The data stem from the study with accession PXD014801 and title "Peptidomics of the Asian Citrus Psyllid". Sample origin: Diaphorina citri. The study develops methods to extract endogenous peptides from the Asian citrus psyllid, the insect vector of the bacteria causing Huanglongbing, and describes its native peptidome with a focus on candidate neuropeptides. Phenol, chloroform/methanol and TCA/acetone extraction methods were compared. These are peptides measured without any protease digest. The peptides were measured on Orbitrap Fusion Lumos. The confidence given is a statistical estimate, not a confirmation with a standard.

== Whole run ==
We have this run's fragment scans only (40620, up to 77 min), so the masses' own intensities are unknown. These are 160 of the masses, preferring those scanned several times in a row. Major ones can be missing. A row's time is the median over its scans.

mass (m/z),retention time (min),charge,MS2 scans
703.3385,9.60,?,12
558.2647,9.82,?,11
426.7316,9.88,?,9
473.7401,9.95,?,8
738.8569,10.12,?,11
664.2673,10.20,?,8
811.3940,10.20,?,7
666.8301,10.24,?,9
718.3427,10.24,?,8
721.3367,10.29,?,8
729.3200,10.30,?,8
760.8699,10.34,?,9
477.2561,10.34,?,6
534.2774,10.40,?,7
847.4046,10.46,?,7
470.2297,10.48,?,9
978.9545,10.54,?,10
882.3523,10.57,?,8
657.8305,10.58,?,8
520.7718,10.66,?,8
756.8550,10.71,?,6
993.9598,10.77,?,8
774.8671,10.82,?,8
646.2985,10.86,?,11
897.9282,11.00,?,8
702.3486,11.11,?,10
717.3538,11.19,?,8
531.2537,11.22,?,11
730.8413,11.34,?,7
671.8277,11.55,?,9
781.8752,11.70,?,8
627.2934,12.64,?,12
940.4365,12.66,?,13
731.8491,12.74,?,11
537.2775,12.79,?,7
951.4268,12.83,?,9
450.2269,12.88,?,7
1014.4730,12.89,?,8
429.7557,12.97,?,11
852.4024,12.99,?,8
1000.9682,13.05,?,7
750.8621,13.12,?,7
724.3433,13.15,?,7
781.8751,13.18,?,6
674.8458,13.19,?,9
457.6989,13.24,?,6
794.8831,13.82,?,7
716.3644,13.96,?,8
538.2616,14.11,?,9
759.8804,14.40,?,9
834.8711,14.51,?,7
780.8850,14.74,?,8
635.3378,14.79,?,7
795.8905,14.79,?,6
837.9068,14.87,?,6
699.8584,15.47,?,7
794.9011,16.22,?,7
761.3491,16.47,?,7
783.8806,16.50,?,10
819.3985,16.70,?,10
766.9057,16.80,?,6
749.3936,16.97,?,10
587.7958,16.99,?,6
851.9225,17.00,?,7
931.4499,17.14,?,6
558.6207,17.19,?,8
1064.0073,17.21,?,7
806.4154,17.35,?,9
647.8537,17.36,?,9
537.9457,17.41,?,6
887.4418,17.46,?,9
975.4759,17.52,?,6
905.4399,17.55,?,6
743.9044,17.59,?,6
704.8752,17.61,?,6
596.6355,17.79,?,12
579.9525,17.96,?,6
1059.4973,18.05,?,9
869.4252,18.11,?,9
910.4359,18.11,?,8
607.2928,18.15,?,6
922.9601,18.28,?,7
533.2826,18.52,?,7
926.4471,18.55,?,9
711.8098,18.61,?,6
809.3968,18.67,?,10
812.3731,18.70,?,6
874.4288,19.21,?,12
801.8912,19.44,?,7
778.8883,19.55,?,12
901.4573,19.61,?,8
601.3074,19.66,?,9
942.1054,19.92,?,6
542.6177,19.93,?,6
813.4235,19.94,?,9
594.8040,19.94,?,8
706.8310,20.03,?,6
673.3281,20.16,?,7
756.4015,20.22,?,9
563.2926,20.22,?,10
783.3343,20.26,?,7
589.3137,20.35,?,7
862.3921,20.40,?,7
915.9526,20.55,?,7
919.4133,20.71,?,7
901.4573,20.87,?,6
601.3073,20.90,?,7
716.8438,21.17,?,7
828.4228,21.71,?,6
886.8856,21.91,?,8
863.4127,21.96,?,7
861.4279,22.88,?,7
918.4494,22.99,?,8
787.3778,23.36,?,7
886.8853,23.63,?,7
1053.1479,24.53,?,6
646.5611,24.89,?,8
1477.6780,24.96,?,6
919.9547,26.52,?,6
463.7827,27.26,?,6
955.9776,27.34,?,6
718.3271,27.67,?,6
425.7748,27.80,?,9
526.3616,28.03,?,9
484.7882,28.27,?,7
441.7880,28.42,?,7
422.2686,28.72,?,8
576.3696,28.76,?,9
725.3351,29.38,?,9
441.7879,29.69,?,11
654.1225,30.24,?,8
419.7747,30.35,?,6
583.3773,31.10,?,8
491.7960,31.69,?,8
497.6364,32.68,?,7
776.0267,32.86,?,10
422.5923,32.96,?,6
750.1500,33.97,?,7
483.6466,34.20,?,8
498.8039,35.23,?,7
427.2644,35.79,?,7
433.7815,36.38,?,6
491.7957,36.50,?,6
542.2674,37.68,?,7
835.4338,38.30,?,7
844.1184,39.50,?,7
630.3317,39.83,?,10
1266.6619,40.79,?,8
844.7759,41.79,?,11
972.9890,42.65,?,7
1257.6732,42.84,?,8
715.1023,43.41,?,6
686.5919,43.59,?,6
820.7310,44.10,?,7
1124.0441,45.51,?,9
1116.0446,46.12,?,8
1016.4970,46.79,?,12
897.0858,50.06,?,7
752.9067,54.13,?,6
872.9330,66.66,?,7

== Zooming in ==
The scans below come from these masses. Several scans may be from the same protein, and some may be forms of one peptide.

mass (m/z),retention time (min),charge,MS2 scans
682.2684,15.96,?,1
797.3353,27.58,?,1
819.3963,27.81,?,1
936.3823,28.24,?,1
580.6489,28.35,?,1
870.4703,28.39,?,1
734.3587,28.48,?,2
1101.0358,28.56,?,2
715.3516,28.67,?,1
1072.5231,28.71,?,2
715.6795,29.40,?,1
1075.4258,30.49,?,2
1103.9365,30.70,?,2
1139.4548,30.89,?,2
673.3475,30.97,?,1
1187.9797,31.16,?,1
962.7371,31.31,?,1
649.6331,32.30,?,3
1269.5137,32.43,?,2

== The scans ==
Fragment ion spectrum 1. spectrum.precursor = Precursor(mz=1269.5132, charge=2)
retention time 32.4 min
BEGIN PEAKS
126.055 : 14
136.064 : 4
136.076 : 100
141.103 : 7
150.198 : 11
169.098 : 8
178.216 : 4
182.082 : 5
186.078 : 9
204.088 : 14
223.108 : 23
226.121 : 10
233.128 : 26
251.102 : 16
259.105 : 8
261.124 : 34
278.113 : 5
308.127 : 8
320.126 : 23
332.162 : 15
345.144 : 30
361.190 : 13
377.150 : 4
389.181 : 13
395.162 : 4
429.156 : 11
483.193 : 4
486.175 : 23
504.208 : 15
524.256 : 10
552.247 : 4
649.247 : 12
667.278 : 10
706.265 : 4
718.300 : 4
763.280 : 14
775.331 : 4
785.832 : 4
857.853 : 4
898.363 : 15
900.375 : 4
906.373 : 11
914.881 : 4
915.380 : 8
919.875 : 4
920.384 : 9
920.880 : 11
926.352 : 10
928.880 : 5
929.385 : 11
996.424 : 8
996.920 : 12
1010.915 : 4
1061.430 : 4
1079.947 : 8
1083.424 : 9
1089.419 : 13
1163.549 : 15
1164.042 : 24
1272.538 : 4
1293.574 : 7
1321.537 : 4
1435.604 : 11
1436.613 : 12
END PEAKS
Assignment: YPAGYDYDRGYNYNSGYSSYY (confident, 99%)
Fragment assignments: 136.076 imm(Y); 182.082 y1; 226.121 internal PAG; 233.128 a2; 259.105 internal NSG; 261.124 b2; 308.127 internal SGY; 332.162 b3; 345.144 y2; 361.190 a4; 389.181 b4; 504.208 internal PAGYD; 524.256 a5; 552.247 b5; 667.278 b6; 718.300 b12++; 900.375 b15++; 919.875 b16-H2O++; 920.384 b16-H2O++ 13C; 920.880 b16-H2O++ 13C2; 928.880 b16++; 1321.537 b11; 1435.604 b12; 1436.613 b12 13C

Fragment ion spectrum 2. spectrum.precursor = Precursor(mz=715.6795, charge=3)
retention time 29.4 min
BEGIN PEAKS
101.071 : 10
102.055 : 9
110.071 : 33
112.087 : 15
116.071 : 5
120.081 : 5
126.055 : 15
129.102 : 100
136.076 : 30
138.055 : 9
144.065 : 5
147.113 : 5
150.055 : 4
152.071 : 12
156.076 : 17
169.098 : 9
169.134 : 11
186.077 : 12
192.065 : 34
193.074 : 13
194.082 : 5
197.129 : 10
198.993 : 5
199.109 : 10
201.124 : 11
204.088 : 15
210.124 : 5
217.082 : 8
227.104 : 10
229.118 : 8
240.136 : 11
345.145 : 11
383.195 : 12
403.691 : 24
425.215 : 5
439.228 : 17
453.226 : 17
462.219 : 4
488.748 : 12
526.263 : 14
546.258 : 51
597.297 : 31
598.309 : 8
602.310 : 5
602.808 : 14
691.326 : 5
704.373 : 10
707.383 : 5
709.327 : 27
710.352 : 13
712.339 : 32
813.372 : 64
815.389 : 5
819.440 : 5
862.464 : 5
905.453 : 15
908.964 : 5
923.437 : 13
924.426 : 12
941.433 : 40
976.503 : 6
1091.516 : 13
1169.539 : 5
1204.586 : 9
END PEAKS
Assignment: DAKHADAPVADLQTDATSRY (confident, 99%)
Fragment assignments: 101.071 imm(Q); 110.071 imm(H); 112.087 imm(R-NH3); 136.076 imm(Y); 169.098 internal AP; 169.134 internal PV-CO; 197.129 internal PV; 201.124 internal DL-CO; 217.082 internal TD; 229.118 internal DL; 383.195 internal DAPV; 403.691 b8++; 425.215 y3; 453.226 b9++; 462.219 y8-H2O++; 488.748 b10++; 526.263 y4; 546.258 b11++; 597.297 y5; 602.808 b12++; 691.326 b7-H2O; 709.327 b7; 710.352 y13-NH3++; 712.339 y6; 813.372 y7; 905.453 b9; 923.437 y8-H2O; 941.433 y8; 976.503 b10; 1091.516 b11; 1169.539 y10; 1204.586 b12

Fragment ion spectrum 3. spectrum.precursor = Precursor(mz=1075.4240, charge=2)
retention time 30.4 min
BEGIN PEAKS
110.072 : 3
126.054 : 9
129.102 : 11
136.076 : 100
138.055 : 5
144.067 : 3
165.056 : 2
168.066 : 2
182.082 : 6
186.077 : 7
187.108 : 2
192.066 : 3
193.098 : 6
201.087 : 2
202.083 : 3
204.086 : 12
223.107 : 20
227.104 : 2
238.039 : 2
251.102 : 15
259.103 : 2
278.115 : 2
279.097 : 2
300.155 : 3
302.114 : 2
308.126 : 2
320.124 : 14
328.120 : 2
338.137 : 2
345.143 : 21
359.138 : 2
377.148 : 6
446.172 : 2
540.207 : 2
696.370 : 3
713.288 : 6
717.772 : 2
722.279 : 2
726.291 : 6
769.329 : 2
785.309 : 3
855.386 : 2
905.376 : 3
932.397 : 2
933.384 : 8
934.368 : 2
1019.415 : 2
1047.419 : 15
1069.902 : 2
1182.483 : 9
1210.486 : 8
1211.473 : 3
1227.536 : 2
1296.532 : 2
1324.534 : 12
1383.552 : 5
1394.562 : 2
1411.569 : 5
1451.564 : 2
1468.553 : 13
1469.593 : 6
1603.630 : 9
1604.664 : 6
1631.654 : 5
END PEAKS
Compared with scan 1, the neutral mass is about 388.18 Da lighter. Recurring here: scan 1's y1 and y2. Moved by the same mass: that scan's b6 to 279.097 (b2 here), b12 to 1047.419 (b8 here).
Assignment: YDYDRGYNYNSGYSSYY (confident, 99%)
Fragment assignments: 136.076 imm(Y); 182.082 y1; 202.083 internal NS; 251.102 a2; 259.103 internal NSG; 278.115 internal YN; 279.097 b2; 308.126 internal SGY; 320.124 internal YSS-H2O; 338.137 internal YSS; 345.143 y2; 713.288 b5; 726.291 b12-NH3++; 933.384 b7; 1047.419 b8; 1182.483 a9; 1210.486 b9; 1296.532 a10; 1324.534 b10; 1411.569 b11; 1451.564 b12-NH3; 1468.553 b12; 1631.654 b13

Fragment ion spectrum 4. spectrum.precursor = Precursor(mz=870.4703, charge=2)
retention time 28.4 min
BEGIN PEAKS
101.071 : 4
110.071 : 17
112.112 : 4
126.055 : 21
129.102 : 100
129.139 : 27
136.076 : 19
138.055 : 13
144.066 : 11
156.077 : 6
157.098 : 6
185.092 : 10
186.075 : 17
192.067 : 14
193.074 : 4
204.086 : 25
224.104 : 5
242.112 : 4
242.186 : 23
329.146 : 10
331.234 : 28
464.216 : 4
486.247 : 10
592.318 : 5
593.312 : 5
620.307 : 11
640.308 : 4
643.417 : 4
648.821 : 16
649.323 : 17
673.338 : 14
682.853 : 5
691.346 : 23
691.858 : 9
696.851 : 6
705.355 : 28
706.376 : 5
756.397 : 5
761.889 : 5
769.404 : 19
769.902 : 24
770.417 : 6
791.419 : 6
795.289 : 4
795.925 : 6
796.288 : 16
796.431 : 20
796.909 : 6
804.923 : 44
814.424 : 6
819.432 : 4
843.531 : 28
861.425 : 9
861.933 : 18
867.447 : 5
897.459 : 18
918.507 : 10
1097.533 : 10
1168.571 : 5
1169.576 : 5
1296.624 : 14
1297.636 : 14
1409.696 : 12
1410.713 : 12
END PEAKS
Assignment: PSGSYKAKYDAQLKAL (confident, 99%)
Fragment assignments: 101.071 imm(Q); 136.076 imm(Y); 157.098 a2; 185.092 b2; 224.104 b3-H2O; 242.112 b3; 329.146 b4; 331.234 y3; 620.307 b6; 640.308 b12-NH3++; 643.417 y6; 648.821 b12++; 649.323 b12++ 13C; 673.338 b7-H2O; 691.346 b7; 696.851 b13-NH3++; 705.355 b13++; 769.404 b14++; 769.902 y14-NH3++; 795.925 b15-H2O++; 804.923 b15++; 819.432 b8; 1097.533 b10; 1168.571 b11; 1169.576 b11 13C; 1296.624 b12; 1297.636 b12 13C; 1409.696 b13

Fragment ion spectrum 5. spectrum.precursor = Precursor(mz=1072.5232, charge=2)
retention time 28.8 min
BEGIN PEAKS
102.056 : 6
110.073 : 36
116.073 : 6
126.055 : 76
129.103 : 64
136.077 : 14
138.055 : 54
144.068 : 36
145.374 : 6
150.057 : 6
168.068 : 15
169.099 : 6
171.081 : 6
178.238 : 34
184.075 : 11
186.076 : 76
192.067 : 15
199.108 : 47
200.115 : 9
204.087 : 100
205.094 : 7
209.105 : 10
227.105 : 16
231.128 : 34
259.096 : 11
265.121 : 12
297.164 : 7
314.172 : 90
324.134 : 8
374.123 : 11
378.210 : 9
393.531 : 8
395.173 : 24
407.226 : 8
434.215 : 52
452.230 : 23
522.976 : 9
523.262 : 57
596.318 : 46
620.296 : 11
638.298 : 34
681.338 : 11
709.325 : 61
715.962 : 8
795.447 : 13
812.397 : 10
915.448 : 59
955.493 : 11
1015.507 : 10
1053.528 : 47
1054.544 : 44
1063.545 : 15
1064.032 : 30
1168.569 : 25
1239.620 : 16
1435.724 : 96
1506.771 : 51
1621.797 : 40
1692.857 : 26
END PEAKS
Compared with scan 2, the neutral mass is about 0.98 Da lighter. Shared peaks include that scan's b7. Moved by the same mass: that scan's y5 to 596.318, y7 to 812.397, y10 to 1168.569.
Assignment: DAKHADAPVADLQTDATSRY-(-0.98) (confident, 99%)
Fragment assignments: 110.073 imm(H); 136.077 imm(Y); 169.099 internal AP; 209.105 internal HA; 297.164 b3-H2O; 324.134 internal HAD; 395.173 internal HADA; 434.215 b4-H2O; 452.230 b4; 523.262 b5; 596.318 y5; 620.296 y11++; 638.298 b6; 681.338 a7; 709.325 b7; 812.397 y7; 915.448 y17++; 1053.528 y9; 1063.545 parent-H2O++; 1064.032 parent-NH3++; 1168.569 y10; 1239.620 y11; 1435.724 y13; 1506.771 y14; 1621.797 y15; 1692.857 y16

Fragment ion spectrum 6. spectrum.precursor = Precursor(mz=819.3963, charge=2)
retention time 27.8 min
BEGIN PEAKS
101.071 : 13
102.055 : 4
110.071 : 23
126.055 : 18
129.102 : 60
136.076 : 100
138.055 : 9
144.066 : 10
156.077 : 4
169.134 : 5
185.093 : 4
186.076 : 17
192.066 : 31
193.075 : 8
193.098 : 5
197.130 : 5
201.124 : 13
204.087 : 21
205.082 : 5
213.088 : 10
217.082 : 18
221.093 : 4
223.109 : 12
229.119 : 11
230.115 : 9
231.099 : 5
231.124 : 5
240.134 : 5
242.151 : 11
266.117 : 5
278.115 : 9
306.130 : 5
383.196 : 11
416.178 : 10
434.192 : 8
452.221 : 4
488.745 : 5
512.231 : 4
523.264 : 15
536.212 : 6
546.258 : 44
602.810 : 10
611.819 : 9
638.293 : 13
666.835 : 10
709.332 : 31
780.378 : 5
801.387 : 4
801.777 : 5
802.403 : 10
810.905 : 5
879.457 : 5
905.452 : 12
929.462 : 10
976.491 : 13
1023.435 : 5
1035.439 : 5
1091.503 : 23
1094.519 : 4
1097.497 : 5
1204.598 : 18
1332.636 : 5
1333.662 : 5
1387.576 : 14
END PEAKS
Against scan 2, the neutral mass is about 507.24 Da lighter. The peaks in common include that scan's b7, b9, b10, b10++, b11, b11++, b12 and b12++. Shifted by that mass: that scan's y7 to 306.130 (y3 here), y8 to 434.192 (y4 here).
Assignment: DAKHADAPVADLQTDA (confident, 99%)
Fragment assignments: 101.071 imm(Q); 110.071 imm(H); 205.082 y2; 306.130 y3; 383.196 internal DAPV; 416.178 y4-H2O; 434.192 y4; 452.221 b4; 488.745 b10++; 523.264 b5; 546.258 b11++; 602.810 b12++; 638.293 b6; 666.835 b13++; 709.332 b7; 905.452 b9; 929.462 y9; 976.491 b10; 1091.503 b11; 1097.497 y11-H2O; 1204.598 b12; 1332.636 b13

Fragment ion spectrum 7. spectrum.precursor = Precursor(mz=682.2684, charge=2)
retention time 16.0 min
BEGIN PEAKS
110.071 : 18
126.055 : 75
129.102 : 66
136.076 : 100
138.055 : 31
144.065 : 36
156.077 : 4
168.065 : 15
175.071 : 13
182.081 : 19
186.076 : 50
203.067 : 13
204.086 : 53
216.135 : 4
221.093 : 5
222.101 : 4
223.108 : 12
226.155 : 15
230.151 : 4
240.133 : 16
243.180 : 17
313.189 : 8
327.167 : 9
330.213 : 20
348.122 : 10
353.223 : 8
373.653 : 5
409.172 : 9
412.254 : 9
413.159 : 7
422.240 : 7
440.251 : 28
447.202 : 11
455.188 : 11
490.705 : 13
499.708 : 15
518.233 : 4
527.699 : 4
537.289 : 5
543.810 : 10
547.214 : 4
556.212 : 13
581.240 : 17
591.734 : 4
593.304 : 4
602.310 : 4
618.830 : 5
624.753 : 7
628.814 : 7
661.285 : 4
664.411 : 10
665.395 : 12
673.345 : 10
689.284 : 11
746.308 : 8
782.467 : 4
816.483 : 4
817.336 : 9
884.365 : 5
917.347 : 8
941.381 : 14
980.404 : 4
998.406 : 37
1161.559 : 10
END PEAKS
Assignment: DSYGGGGHDAHGAY (confident, 99%)
Fragment assignments: 110.071 imm(H); 136.076 imm(Y); 175.071 a2; 182.081 y1; 203.067 b2; 348.122 b3-H2O; 447.202 y4; 490.705 y11-H2O++; 499.708 y11++; 518.233 y5; 527.699 b11++; 547.214 b12-H2O++; 556.212 b12++; 581.240 y12++; 591.734 b13++; 624.753 y13++; 884.365 y9; 917.347 b10; 941.381 y10; 980.404 y11-H2O; 998.406 y11

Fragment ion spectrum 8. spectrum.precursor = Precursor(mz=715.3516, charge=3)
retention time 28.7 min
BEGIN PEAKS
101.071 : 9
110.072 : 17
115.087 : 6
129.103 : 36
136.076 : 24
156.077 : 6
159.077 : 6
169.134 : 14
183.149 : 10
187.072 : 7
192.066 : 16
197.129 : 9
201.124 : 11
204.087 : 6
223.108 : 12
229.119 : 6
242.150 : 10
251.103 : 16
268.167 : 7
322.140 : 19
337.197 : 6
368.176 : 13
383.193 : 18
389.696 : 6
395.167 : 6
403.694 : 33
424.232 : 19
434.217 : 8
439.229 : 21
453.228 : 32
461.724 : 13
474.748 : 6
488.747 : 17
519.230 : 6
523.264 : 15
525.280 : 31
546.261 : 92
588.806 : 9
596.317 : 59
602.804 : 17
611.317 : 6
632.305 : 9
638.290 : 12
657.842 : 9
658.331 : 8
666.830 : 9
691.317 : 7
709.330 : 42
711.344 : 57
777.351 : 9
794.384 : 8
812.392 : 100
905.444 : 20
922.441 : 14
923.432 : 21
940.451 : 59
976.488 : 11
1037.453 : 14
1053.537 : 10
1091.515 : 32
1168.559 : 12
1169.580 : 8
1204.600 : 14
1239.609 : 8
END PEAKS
Same neutral mass as scan 5, at another charge and at about the same time. Recurring here: scan 5's b5, b6, b7, y5, y7, y9, y10 and y11.
Assignment: DAKHADAPVADLQTDATSRY-(-0.98) (confident, 99%)
Fragment assignments: 101.071 imm(Q); 110.072 imm(H); 136.076 imm(Y); 159.077 a2; 169.134 internal PV-CO; 187.072 b2; 197.129 internal PV; 201.124 internal DL-CO; 229.119 internal DL; 242.150 internal LQ; 268.167 internal APV; 337.197 y2; 383.193 internal DAPV; 395.167 internal HADA; 403.694 b8++; 424.232 y3; 434.217 b4-H2O; 453.228 b9++; 461.724 y8-H2O++; 488.747 b10++; 523.264 b5; 525.280 y4; 546.261 b11++; 596.317 y5; 602.804 b12++; 638.290 b6; 666.830 b13++; 691.317 b7-H2O; 709.330 b7; 711.344 y6; 794.384 y7-H2O; 812.392 y7; 905.444 b9; 922.441 y8-H2O; 923.432 y8-NH3; 940.451 y8; 976.488 b10; 1053.537 y9; 1091.515 b11; 1168.559 y10; 1204.600 b12; 1239.609 y11

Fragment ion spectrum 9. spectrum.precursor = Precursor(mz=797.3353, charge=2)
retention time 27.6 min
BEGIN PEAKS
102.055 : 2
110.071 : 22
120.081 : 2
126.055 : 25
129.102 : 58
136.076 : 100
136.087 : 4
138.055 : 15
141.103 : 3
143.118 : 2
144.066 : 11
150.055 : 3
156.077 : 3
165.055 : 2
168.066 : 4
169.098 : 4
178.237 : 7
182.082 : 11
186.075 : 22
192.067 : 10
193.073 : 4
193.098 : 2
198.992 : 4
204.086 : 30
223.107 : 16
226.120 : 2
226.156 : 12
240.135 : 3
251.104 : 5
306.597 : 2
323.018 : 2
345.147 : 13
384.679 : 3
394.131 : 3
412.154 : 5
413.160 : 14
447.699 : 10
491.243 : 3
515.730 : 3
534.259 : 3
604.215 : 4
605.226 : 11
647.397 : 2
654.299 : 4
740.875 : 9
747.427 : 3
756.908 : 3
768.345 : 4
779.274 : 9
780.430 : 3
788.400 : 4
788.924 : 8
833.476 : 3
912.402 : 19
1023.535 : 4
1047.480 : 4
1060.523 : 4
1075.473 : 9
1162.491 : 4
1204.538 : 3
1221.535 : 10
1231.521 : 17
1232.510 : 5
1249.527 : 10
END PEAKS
Compared with scan 3, the neutral mass is about 556.18 Da lighter. Recurring here: that scan's y1 and y2. Moved by the same mass: that scan's b8 to 491.243 (b4 here), b9 to 654.299 (b5 here), b10 to 768.345 (b6 here), b13 to 1075.473 (b9 here).
Assignment: RGYNYNSGYSSYY (confident, 99%)
Fragment assignments: 136.076 imm(Y); 182.082 y1; 345.147 y2; 384.679 b6++; 447.699 b8-H2O++; 491.243 b4; 654.299 b5; 768.345 b6; 912.402 b8; 1075.473 b9; 1162.491 b10; 1221.535 a11; 1231.521 b11-H2O; 1232.510 b11-NH3; 1249.527 b11

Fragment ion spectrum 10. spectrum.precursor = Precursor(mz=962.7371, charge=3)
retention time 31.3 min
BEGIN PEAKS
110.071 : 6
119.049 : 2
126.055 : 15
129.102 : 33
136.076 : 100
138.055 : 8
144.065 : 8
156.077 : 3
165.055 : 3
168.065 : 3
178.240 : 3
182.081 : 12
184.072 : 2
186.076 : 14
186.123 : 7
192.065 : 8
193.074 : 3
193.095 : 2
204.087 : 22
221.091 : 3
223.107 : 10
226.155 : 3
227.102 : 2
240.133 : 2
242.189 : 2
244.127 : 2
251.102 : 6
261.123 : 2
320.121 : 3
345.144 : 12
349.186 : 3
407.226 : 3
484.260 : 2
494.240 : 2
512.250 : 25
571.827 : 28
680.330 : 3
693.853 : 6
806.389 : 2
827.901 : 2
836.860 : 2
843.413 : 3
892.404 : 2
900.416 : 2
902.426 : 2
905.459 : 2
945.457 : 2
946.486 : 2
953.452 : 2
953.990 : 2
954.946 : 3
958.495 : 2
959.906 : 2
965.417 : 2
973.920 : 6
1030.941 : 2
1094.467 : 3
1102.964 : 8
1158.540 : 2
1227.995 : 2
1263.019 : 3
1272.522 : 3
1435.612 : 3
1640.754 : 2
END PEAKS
Relative to scan 1, the neutral mass is about 348.18 Da heavier. Shared peaks include that scan's y1 and y2. Shifted by that mass, divided by the ion's charge: scan 1's b3 to 680.330 (b6 here), b5 to 900.416 (b8 here), b16++ to 1102.964 (b19++ here).
Assignment: YGKYPAGYDYDRGYNYNSGYSSYY (confident, 99%)
Fragment assignments: 136.076 imm(Y); 182.081 y1; 186.123 internal GK; 193.095 a2; 221.091 b2; 223.107 internal YS-CO; 251.102 internal YS; 261.123 internal YP; 345.144 y2; 349.186 b3; 494.240 b4-H2O; 512.250 b4; 680.330 b6; 900.416 b8; 965.417 b16-NH3++; 973.920 b16++; 1030.941 b17++; 1094.467 b19-NH3++; 1102.964 b19++; 1263.019 b22-NH3++

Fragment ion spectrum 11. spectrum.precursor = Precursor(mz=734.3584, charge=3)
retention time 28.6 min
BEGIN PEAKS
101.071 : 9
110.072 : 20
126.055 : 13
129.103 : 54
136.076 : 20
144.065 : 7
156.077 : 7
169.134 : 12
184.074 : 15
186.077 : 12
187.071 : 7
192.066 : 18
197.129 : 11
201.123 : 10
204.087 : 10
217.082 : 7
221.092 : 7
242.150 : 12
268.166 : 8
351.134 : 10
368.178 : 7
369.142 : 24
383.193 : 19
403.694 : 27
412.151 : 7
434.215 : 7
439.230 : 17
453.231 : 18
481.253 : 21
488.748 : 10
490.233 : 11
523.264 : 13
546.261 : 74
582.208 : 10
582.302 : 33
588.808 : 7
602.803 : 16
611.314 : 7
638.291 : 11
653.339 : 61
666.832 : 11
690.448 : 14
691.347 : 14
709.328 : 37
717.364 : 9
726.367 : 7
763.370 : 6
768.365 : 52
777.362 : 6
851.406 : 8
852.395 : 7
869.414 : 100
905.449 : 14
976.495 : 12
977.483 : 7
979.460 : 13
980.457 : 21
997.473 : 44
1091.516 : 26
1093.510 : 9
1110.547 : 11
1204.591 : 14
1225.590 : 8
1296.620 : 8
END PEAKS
Relative to scan 8, this peptide measures about 57.02 Da heavier. Shared peaks include that scan's b9++, b10, b10++, b11, b11++, b12, b12++ and b13++. Moved by the same mass: scan 8's y3 to 481.253 (y4 here), y4 to 582.302 (y5 here), y5 to 653.339 (y6 here), y6 to 768.365 (y7 here), y7 to 869.414 (y8 here).
Assignment: DAKHADAPVADLQTDATSRYG-(-0.98) (confident, 99%)
Fragment assignments: 101.071 imm(Q); 110.072 imm(H); 136.076 imm(Y); 169.134 internal PV-CO; 187.071 b2; 197.129 internal PV; 217.082 internal TD; 242.150 internal LQ; 268.166 internal APV; 383.193 internal DAPV; 403.694 b8++; 434.215 b4-H2O; 453.231 b9++; 481.253 y4; 488.748 b10++; 490.233 y9-H2O++; 523.264 b5; 546.261 b11++; 582.302 y5; 602.803 b12++; 638.291 b6; 653.339 y6; 666.832 b13++; 709.328 b7; 768.365 y7; 851.406 y8-H2O; 852.395 y8-NH3; 869.414 y8; 905.449 b9; 976.495 b10; 979.460 y9-H2O; 997.473 y9; 1091.516 b11; 1110.547 y10; 1204.591 b12; 1225.590 y11; 1296.620 y12

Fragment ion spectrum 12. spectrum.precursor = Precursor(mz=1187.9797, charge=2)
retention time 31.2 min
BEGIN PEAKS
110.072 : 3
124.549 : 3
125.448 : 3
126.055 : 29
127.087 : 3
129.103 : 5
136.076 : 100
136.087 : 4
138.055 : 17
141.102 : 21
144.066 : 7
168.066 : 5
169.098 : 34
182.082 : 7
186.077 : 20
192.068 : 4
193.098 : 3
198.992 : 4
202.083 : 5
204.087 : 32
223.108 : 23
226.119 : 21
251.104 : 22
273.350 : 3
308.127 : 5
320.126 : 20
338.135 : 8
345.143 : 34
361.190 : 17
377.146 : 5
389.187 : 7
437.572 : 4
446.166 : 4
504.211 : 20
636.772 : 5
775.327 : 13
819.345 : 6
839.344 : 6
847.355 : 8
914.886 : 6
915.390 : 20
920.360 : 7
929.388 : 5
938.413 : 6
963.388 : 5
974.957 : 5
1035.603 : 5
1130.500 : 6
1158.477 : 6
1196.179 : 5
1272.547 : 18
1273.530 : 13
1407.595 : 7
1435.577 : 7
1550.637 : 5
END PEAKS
Against scan 1, the neutral mass is about 163.07 Da lighter. Recurring here: scan 1's y1 and y2. Shifted by that mass: that scan's b3 to 169.098 (b2 here), b4 to 226.119 (b3 here), b5 to 389.187 (b4 here), b6 to 504.211 (b5 here), b11 to 1158.477 (b10 here).
Assignment: PAGYDYDRGYNYNSGYSSYY (confident, 99%)
Fragment assignments: 136.076 imm(Y); 141.102 a2; 169.098 b2; 182.082 y1; 202.083 internal NS; 223.108 internal YS-CO; 226.119 b3; 251.104 internal YS; 308.127 internal SGY; 320.126 internal YSS-H2O; 338.135 internal YSS; 345.143 y2; 361.190 a4; 389.187 b4; 504.211 b5; 636.772 b11++; 775.327 b13++; 847.355 b15++; 920.360 b16-NH3++; 938.413 b8; 963.388 b17-H2O++; 1130.500 a10; 1158.477 b10; 1272.547 b11; 1435.577 b12

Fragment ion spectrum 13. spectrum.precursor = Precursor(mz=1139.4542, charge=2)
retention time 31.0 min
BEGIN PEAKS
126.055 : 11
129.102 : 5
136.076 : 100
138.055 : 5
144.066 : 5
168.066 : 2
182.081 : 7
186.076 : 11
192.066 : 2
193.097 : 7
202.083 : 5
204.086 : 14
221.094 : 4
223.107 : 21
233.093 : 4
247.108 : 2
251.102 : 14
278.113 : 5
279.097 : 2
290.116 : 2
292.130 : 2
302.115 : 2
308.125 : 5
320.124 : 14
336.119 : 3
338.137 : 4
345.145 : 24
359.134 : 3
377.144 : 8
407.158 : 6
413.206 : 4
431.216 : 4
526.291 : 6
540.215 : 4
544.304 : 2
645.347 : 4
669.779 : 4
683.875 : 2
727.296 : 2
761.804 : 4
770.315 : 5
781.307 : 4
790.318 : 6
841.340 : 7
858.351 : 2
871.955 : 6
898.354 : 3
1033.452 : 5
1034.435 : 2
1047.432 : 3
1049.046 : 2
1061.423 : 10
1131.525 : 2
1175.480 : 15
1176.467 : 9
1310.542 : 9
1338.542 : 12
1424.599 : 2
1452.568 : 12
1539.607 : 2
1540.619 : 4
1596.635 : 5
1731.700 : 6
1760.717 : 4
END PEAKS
Relative to scan 12, the neutral mass is about 97.05 Da lighter. The peaks in common include that scan's y1 and y2. Shifted by that mass: that scan's b4 to 292.130 (b3 here), b5 to 407.158 (b4 here), b10 to 1061.423 (b9 here), b11 to 1175.480 (b10 here), b12 to 1338.542 (b11 here).
Assignment: AGYDYDRGYNYNSGYSSYY (confident, 99%)
Fragment assignments: 136.076 imm(Y); 182.081 y1; 193.097 internal GY-CO; 202.083 internal NS; 221.094 internal GY; 223.107 internal YS-CO; 233.093 internal YS-H2O; 251.102 internal YS; 278.113 internal YN; 279.097 internal YD; 290.116 internal SGY-H2O; 292.130 b3; 308.125 internal SGY; 320.124 internal YSS-H2O; 336.119 internal GYD; 338.137 internal YSS; 345.145 y2; 407.158 b4; 669.779 b11++; 761.804 b13-NH3++; 770.315 b13++; 790.318 b14-NH3++; 841.340 b7; 898.354 b8; 1061.423 b9; 1175.480 b10; 1310.542 a11; 1338.542 b11; 1452.568 b12; 1539.607 b13; 1596.635 b14

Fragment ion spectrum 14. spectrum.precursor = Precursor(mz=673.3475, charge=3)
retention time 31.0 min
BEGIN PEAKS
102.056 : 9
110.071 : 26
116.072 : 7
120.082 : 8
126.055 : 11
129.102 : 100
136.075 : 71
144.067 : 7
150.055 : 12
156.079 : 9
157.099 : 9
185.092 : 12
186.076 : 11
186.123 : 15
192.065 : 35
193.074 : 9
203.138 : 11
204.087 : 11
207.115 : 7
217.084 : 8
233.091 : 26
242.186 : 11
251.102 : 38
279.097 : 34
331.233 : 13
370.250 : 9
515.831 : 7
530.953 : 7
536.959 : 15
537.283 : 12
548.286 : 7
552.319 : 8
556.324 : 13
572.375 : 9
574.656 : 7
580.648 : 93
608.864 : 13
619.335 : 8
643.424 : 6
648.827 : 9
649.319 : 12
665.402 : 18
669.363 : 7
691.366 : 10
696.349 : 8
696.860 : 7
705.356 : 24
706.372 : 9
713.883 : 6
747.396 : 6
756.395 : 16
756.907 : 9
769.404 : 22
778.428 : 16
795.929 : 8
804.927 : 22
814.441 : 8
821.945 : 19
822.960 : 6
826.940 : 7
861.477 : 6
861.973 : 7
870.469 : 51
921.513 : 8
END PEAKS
Assignment: YDPSGSYKAKYDAQLKAL (probable, 90%)
Fragment assignments: 136.075 imm(Y); 203.138 y2; 251.102 a2; 279.097 b2; 331.233 y3; 572.375 y5; 580.648 y16+++; 778.428 y14++; 821.945 y15++; 870.469 y16++; 921.513 y8

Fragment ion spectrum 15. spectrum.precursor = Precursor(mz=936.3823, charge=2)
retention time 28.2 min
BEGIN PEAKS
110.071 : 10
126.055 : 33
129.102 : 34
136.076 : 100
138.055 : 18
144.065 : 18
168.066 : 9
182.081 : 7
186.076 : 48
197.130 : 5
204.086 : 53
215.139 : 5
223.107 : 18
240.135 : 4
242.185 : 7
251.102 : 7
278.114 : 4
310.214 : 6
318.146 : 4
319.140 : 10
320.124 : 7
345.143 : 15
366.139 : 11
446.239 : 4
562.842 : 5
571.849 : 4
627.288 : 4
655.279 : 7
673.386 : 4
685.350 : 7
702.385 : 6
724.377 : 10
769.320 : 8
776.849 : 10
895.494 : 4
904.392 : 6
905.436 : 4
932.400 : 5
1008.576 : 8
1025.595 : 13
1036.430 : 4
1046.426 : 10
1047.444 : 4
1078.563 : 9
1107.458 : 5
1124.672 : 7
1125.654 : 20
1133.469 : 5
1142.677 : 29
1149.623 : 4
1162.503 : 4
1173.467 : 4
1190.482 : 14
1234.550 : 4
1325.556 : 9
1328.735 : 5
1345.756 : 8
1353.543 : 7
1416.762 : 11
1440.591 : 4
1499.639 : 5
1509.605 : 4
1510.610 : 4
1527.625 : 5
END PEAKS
Compared with scan 3, the neutral mass is about 278.08 Da lighter. Shared peaks include scan 3's y1 and y2. Shifted by that mass: that scan's b8 to 769.320 (b6 here), b9 to 932.400 (b7 here), b11 to 1133.469 (b9 here), b12 to 1190.482 (b10 here), b13 to 1353.543 (b11 here).
Assignment: YDRGYNYNSGYSSYY (confident, 99%)
Fragment assignments: 136.076 imm(Y); 182.081 y1; 251.102 a2; 345.143 y2; 627.288 a5; 655.279 b5; 769.320 b6; 904.392 a7; 932.400 b7; 1046.426 b8; 1133.469 b9; 1173.467 b10-NH3; 1190.482 b10; 1325.556 a11; 1353.543 b11; 1440.591 b12; 1509.605 b13-H2O; 1510.610 b13-NH3; 1527.625 b13

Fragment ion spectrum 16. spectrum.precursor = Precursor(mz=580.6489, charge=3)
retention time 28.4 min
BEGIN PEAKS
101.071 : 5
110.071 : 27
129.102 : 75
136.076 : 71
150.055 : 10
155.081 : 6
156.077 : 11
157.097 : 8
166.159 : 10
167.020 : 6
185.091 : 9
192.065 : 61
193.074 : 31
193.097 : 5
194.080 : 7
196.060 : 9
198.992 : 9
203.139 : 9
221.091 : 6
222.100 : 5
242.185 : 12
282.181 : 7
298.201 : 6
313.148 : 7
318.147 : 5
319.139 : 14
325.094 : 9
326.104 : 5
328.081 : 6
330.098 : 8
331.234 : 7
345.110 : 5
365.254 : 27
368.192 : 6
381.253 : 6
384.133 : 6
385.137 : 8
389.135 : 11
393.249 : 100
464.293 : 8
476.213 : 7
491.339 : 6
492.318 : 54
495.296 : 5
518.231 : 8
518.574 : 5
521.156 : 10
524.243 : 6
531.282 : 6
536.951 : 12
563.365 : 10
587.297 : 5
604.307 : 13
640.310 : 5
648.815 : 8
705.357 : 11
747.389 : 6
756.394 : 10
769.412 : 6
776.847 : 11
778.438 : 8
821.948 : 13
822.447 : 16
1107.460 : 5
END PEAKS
Same neutral mass as scan 4, in a different charge state and at about the same time. The peaks in common include that scan's b2, b12++, b13++, b14++ and y3.
Assignment: PSGSYKAKYDAQLKAL (probable, 90%)
Fragment assignments: 101.071 imm(Q); 136.076 imm(Y); 157.097 a2; 185.091 b2; 203.139 y2; 331.234 y3; 640.310 b12-NH3++; 648.815 b12++; 705.357 b13++; 769.412 b14++; 778.438 y14++; 821.948 y15++; 822.447 y15++ 13C

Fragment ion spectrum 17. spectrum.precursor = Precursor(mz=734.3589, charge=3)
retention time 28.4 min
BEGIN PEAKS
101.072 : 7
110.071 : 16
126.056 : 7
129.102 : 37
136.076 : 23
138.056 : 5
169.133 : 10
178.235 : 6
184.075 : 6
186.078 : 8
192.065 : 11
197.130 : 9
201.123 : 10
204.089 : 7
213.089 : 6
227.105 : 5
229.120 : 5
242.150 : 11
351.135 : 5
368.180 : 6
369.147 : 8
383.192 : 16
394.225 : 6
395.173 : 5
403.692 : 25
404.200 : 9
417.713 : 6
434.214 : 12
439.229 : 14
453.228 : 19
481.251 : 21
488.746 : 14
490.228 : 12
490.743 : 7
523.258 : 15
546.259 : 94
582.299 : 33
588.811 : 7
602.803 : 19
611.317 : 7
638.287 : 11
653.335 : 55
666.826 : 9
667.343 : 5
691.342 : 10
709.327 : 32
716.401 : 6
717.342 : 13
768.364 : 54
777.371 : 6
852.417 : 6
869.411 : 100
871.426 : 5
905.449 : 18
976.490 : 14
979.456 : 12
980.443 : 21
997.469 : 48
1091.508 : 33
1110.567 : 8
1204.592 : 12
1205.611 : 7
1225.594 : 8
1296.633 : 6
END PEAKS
The same precursor as scan 11 and at about the same time. Shared peaks include scan 11's y5, y6, y7, y8, y9, y10, y11 and y12.
Assignment: DAKHADAPVADLQTDATSRYG-(-0.98) (confident, 99%)
Fragment assignments: 101.072 imm(Q); 110.071 imm(H); 136.076 imm(Y); 169.133 internal PV-CO; 197.130 internal PV; 201.123 internal DL-CO; 229.120 internal DL; 242.150 internal LQ; 383.192 internal DAPV; 394.225 y3; 395.173 b8-NH3++; 403.692 b8++; 434.214 b4-H2O; 453.228 b9++; 481.251 y4; 488.746 b10++; 490.228 y9-H2O++; 523.258 b5; 546.259 b11++; 582.299 y5; 602.803 b12++; 638.287 b6; 653.335 y6; 666.826 b13++; 709.327 b7; 717.342 b14++; 768.364 y7; 869.411 y8; 905.449 b9; 976.490 b10; 979.456 y9-H2O; 980.443 y9-NH3; 997.469 y9; 1091.508 b11; 1110.567 y10; 1204.592 b12; 1225.594 y11; 1296.633 y12

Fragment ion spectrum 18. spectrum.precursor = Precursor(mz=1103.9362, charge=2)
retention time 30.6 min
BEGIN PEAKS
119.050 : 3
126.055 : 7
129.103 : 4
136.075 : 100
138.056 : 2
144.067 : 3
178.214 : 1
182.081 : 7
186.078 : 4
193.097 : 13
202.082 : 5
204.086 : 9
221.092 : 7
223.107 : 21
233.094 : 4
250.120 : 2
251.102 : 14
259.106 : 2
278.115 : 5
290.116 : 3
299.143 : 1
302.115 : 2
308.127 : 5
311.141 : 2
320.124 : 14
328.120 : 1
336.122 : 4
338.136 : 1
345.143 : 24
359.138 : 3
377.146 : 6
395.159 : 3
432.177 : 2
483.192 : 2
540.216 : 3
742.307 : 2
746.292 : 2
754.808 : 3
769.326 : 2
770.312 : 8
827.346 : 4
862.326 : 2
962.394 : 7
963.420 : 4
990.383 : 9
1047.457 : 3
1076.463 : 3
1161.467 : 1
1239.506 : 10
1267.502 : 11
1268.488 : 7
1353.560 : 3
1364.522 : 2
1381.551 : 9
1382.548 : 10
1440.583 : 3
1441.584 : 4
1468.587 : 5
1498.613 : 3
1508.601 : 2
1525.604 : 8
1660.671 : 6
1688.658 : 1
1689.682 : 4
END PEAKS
Against scan 3, the neutral mass is about 57.02 Da heavier. The peaks in common include scan 3's y1 and y2. Moved by the same mass: that scan's b2 to 336.122 (b3 here), b5 to 770.312 (b6 here), b9 to 1267.502 (b10 here), b10 to 1381.551 (b11 here), b11 to 1468.587 (b12 here).
Assignment: GYDYDRGYNYNSGYSSYY (confident, 99%)
Fragment assignments: 136.075 imm(Y); 182.081 y1; 193.097 a2; 202.082 internal NS; 221.092 b2; 223.107 internal YS-CO; 233.094 internal YS-H2O; 250.120 internal YN-CO; 251.102 internal YS; 259.106 internal NSG; 278.115 internal YN; 308.127 a3; 320.124 internal YSS-H2O; 336.122 b3; 338.136 internal YSS; 345.143 y2; 395.159 internal SGYS; 432.177 y3; 770.312 b6; 827.346 b7; 990.383 b8; 1239.506 a10; 1267.502 b10; 1353.560 a11; 1364.522 b11-NH3; 1381.551 b11; 1382.548 b11 13C; 1440.583 a12; 1441.584 a12 13C; 1468.587 b12; 1508.601 b13-NH3; 1525.604 b13; 1660.671 a14; 1688.658 b14

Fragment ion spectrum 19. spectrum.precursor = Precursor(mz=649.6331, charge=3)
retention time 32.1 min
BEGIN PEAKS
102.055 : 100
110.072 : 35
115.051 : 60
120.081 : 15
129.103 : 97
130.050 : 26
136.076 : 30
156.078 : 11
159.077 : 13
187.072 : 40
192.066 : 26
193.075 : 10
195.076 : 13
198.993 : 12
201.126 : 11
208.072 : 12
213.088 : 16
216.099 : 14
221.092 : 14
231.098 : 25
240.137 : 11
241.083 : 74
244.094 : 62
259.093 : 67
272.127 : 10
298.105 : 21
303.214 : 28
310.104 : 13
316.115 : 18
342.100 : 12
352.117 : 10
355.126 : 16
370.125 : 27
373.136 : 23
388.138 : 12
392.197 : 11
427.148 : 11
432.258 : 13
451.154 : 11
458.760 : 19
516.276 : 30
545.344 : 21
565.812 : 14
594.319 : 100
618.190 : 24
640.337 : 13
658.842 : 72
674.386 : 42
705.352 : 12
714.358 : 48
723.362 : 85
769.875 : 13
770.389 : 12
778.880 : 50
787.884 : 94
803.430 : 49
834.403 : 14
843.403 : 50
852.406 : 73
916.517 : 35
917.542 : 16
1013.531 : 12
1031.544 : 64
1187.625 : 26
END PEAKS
Assignment: GGEEEEEGVDLEELERK (confident, 99%)
Fragment assignments: 102.055 imm(E); 115.051 b2; 129.103 y1-H2O; 159.077 internal GE-CO; 187.072 internal GE; 216.099 a3; 231.098 internal EE-CO; 241.083 internal EE-H2O; 244.094 b3; 259.093 internal EE; 272.127 internal GVD; 298.105 internal GEE-H2O; 303.214 y2; 316.115 internal GEE; 355.126 b4-H2O; 370.125 internal EEE-H2O; 373.136 b4; 388.138 internal EEE; 432.258 y3; 458.760 y7++; 516.276 y8++; 545.344 y4; 565.812 y9++; 594.319 y10++; 658.842 y11++; 674.386 y5; 714.358 y12-H2O++; 723.362 y12++; 778.880 y13-H2O++; 787.884 y13++; 803.430 y6; 843.403 y14-H2O++; 852.406 y14++; 916.517 y7; 1013.531 y8-H2O; 1031.544 y8; 1187.625 y10

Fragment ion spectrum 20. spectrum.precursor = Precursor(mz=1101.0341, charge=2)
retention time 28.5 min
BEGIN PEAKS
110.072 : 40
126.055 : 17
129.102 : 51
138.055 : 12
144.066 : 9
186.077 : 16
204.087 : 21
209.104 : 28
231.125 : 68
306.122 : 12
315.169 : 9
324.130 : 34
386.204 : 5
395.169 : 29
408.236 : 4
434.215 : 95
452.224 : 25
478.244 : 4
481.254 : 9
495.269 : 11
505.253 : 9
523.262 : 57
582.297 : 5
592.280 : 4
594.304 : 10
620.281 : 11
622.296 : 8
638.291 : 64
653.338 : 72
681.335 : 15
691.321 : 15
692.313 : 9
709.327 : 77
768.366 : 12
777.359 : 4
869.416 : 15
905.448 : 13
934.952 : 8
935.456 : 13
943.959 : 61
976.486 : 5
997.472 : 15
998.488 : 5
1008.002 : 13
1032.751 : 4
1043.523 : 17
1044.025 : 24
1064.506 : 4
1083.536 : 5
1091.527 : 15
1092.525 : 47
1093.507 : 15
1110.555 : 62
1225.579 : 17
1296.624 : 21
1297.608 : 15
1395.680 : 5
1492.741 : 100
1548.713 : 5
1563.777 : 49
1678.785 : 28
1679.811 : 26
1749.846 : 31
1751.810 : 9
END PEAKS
The same neutral mass as scan 11, in a different charge state and at about the same time. Shared peaks include that scan's y5, y6, y7, y8, y9, y10, y11 and y12.
Assignment: DAKHADAPVADLQTDATSRYG-(-0.98) (confident, 99%)
Fragment assignments: 110.072 imm(H); 209.104 internal HA; 315.169 b3; 324.130 internal HAD; 395.169 internal HADA; 408.236 internal AKHA; 434.215 b4-H2O; 452.224 b4; 481.254 y4; 495.269 a5; 505.253 b5-H2O; 523.262 b5; 582.297 y5; 620.281 b6-H2O; 638.291 b6; 653.338 y6; 681.335 a7; 691.321 b7-H2O; 709.327 b7; 768.366 y7; 869.416 y8; 905.448 b9; 934.952 y18-H2O++; 935.456 y18-H2O++ 13C; 943.959 y18++; 976.486 b10; 997.472 y9; 1008.002 y19++; 1043.523 y20++; 1044.025 y20++ 13C; 1091.527 b11; 1092.525 parent-NH3++; 1110.555 y10; 1225.579 y11; 1296.624 y12; 1395.680 y13; 1492.741 y14; 1548.713 b15; 1563.777 y15; 1678.785 y16; 1749.846 y17

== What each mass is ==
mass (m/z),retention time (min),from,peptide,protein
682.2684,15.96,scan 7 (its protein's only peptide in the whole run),DSYGGGGHDAHGAY,Uncharacterized protein LOC103518989 (A0A1S3DI88) (rests on one peptide)
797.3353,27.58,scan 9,RGYNYNSGYSSYY,Keratin-associated protein 19-2-like isoform X1 (A0A1S4EIP7) (or a close relative)
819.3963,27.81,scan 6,DAKHADAPVADLQTDA,Keratin-associated protein 19-2-like isoform X1 (A0A1S4EIP7) (or a close relative)
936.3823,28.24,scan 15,YDRGYNYNSGYSSYY,Keratin-associated protein 19-2-like isoform X1 (A0A1S4EIP7) (or a close relative)
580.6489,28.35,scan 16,PSGSYKAKYDAQLKAL,Ejaculatory bulb-specific protein 3-like (A0A1S3DC40)
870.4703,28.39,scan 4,PSGSYKAKYDAQLKAL,Ejaculatory bulb-specific protein 3-like (A0A1S3DC40)
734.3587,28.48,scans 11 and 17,DAKHADAPVADLQTDATSRYG-(-0.98),Keratin-associated protein 19-2-like isoform X1 (A0A1S4EIP7) (or a close relative)
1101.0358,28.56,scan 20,DAKHADAPVADLQTDATSRYG-(-0.98),Keratin-associated protein 19-2-like isoform X1 (A0A1S4EIP7) (or a close relative)
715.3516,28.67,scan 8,DAKHADAPVADLQTDATSRY-(-0.98),Keratin-associated protein 19-2-like isoform X1 (A0A1S4EIP7) (or a close relative)
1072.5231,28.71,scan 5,DAKHADAPVADLQTDATSRY-(-0.98),Keratin-associated protein 19-2-like isoform X1 (A0A1S4EIP7) (or a close relative)
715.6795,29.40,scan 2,DAKHADAPVADLQTDATSRY,Keratin-associated protein 19-2-like isoform X1 (A0A1S4EIP7) (or a close relative)
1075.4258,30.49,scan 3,YDYDRGYNYNSGYSSYY,Keratin-associated protein 19-2-like isoform X1 (A0A1S4EIP7) (or a close relative)
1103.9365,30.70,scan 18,GYDYDRGYNYNSGYSSYY,Keratin-associated protein 19-2-like isoform X1 (A0A1S4EIP7) (or a close relative)
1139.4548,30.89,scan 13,AGYDYDRGYNYNSGYSSYY,Keratin-associated protein 19-2-like isoform X1 (A0A1S4EIP7) (or a close relative)
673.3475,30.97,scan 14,YDPSGSYKAKYDAQLKAL,Ejaculatory bulb-specific protein 3-like (A0A1S3DC40)
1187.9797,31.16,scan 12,PAGYDYDRGYNYNSGYSSYY,Keratin-associated protein 19-2-like isoform X1 (A0A1S4EIP7) (or a close relative)
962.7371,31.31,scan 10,YGKYPAGYDYDRGYNYNSGYSSYY,Keratin-associated protein 19-2-like isoform X1 (A0A1S4EIP7) (or a close relative)
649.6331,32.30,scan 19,GGEEEEEGVDLEELERK,Lon protease homolog (A0A1S4ELY5)
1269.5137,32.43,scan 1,YPAGYDYDRGYNYNSGYSSYY,Keratin-associated protein 19-2-like isoform X1 (A0A1S4EIP7) (or a close relative)

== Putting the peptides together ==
- Scans 1, 2, 3, 5, 6, 8, 9, 10, 11, 12, 13, 15, 17, 18 and 20: 11 peptides of Keratin-associated protein 19-2-like isoform X1 (LOC103514844, A0A1S4EIP7). These scans cover residues 31-51 and 213-236 of its 238 residues.
- Scans 4, 14 and 16: 2 peptides of Ejaculatory bulb-specific protein 3-like (LOC103515702, A0A1S3DC40). These scans cover residues 107-124 of its 124 residues.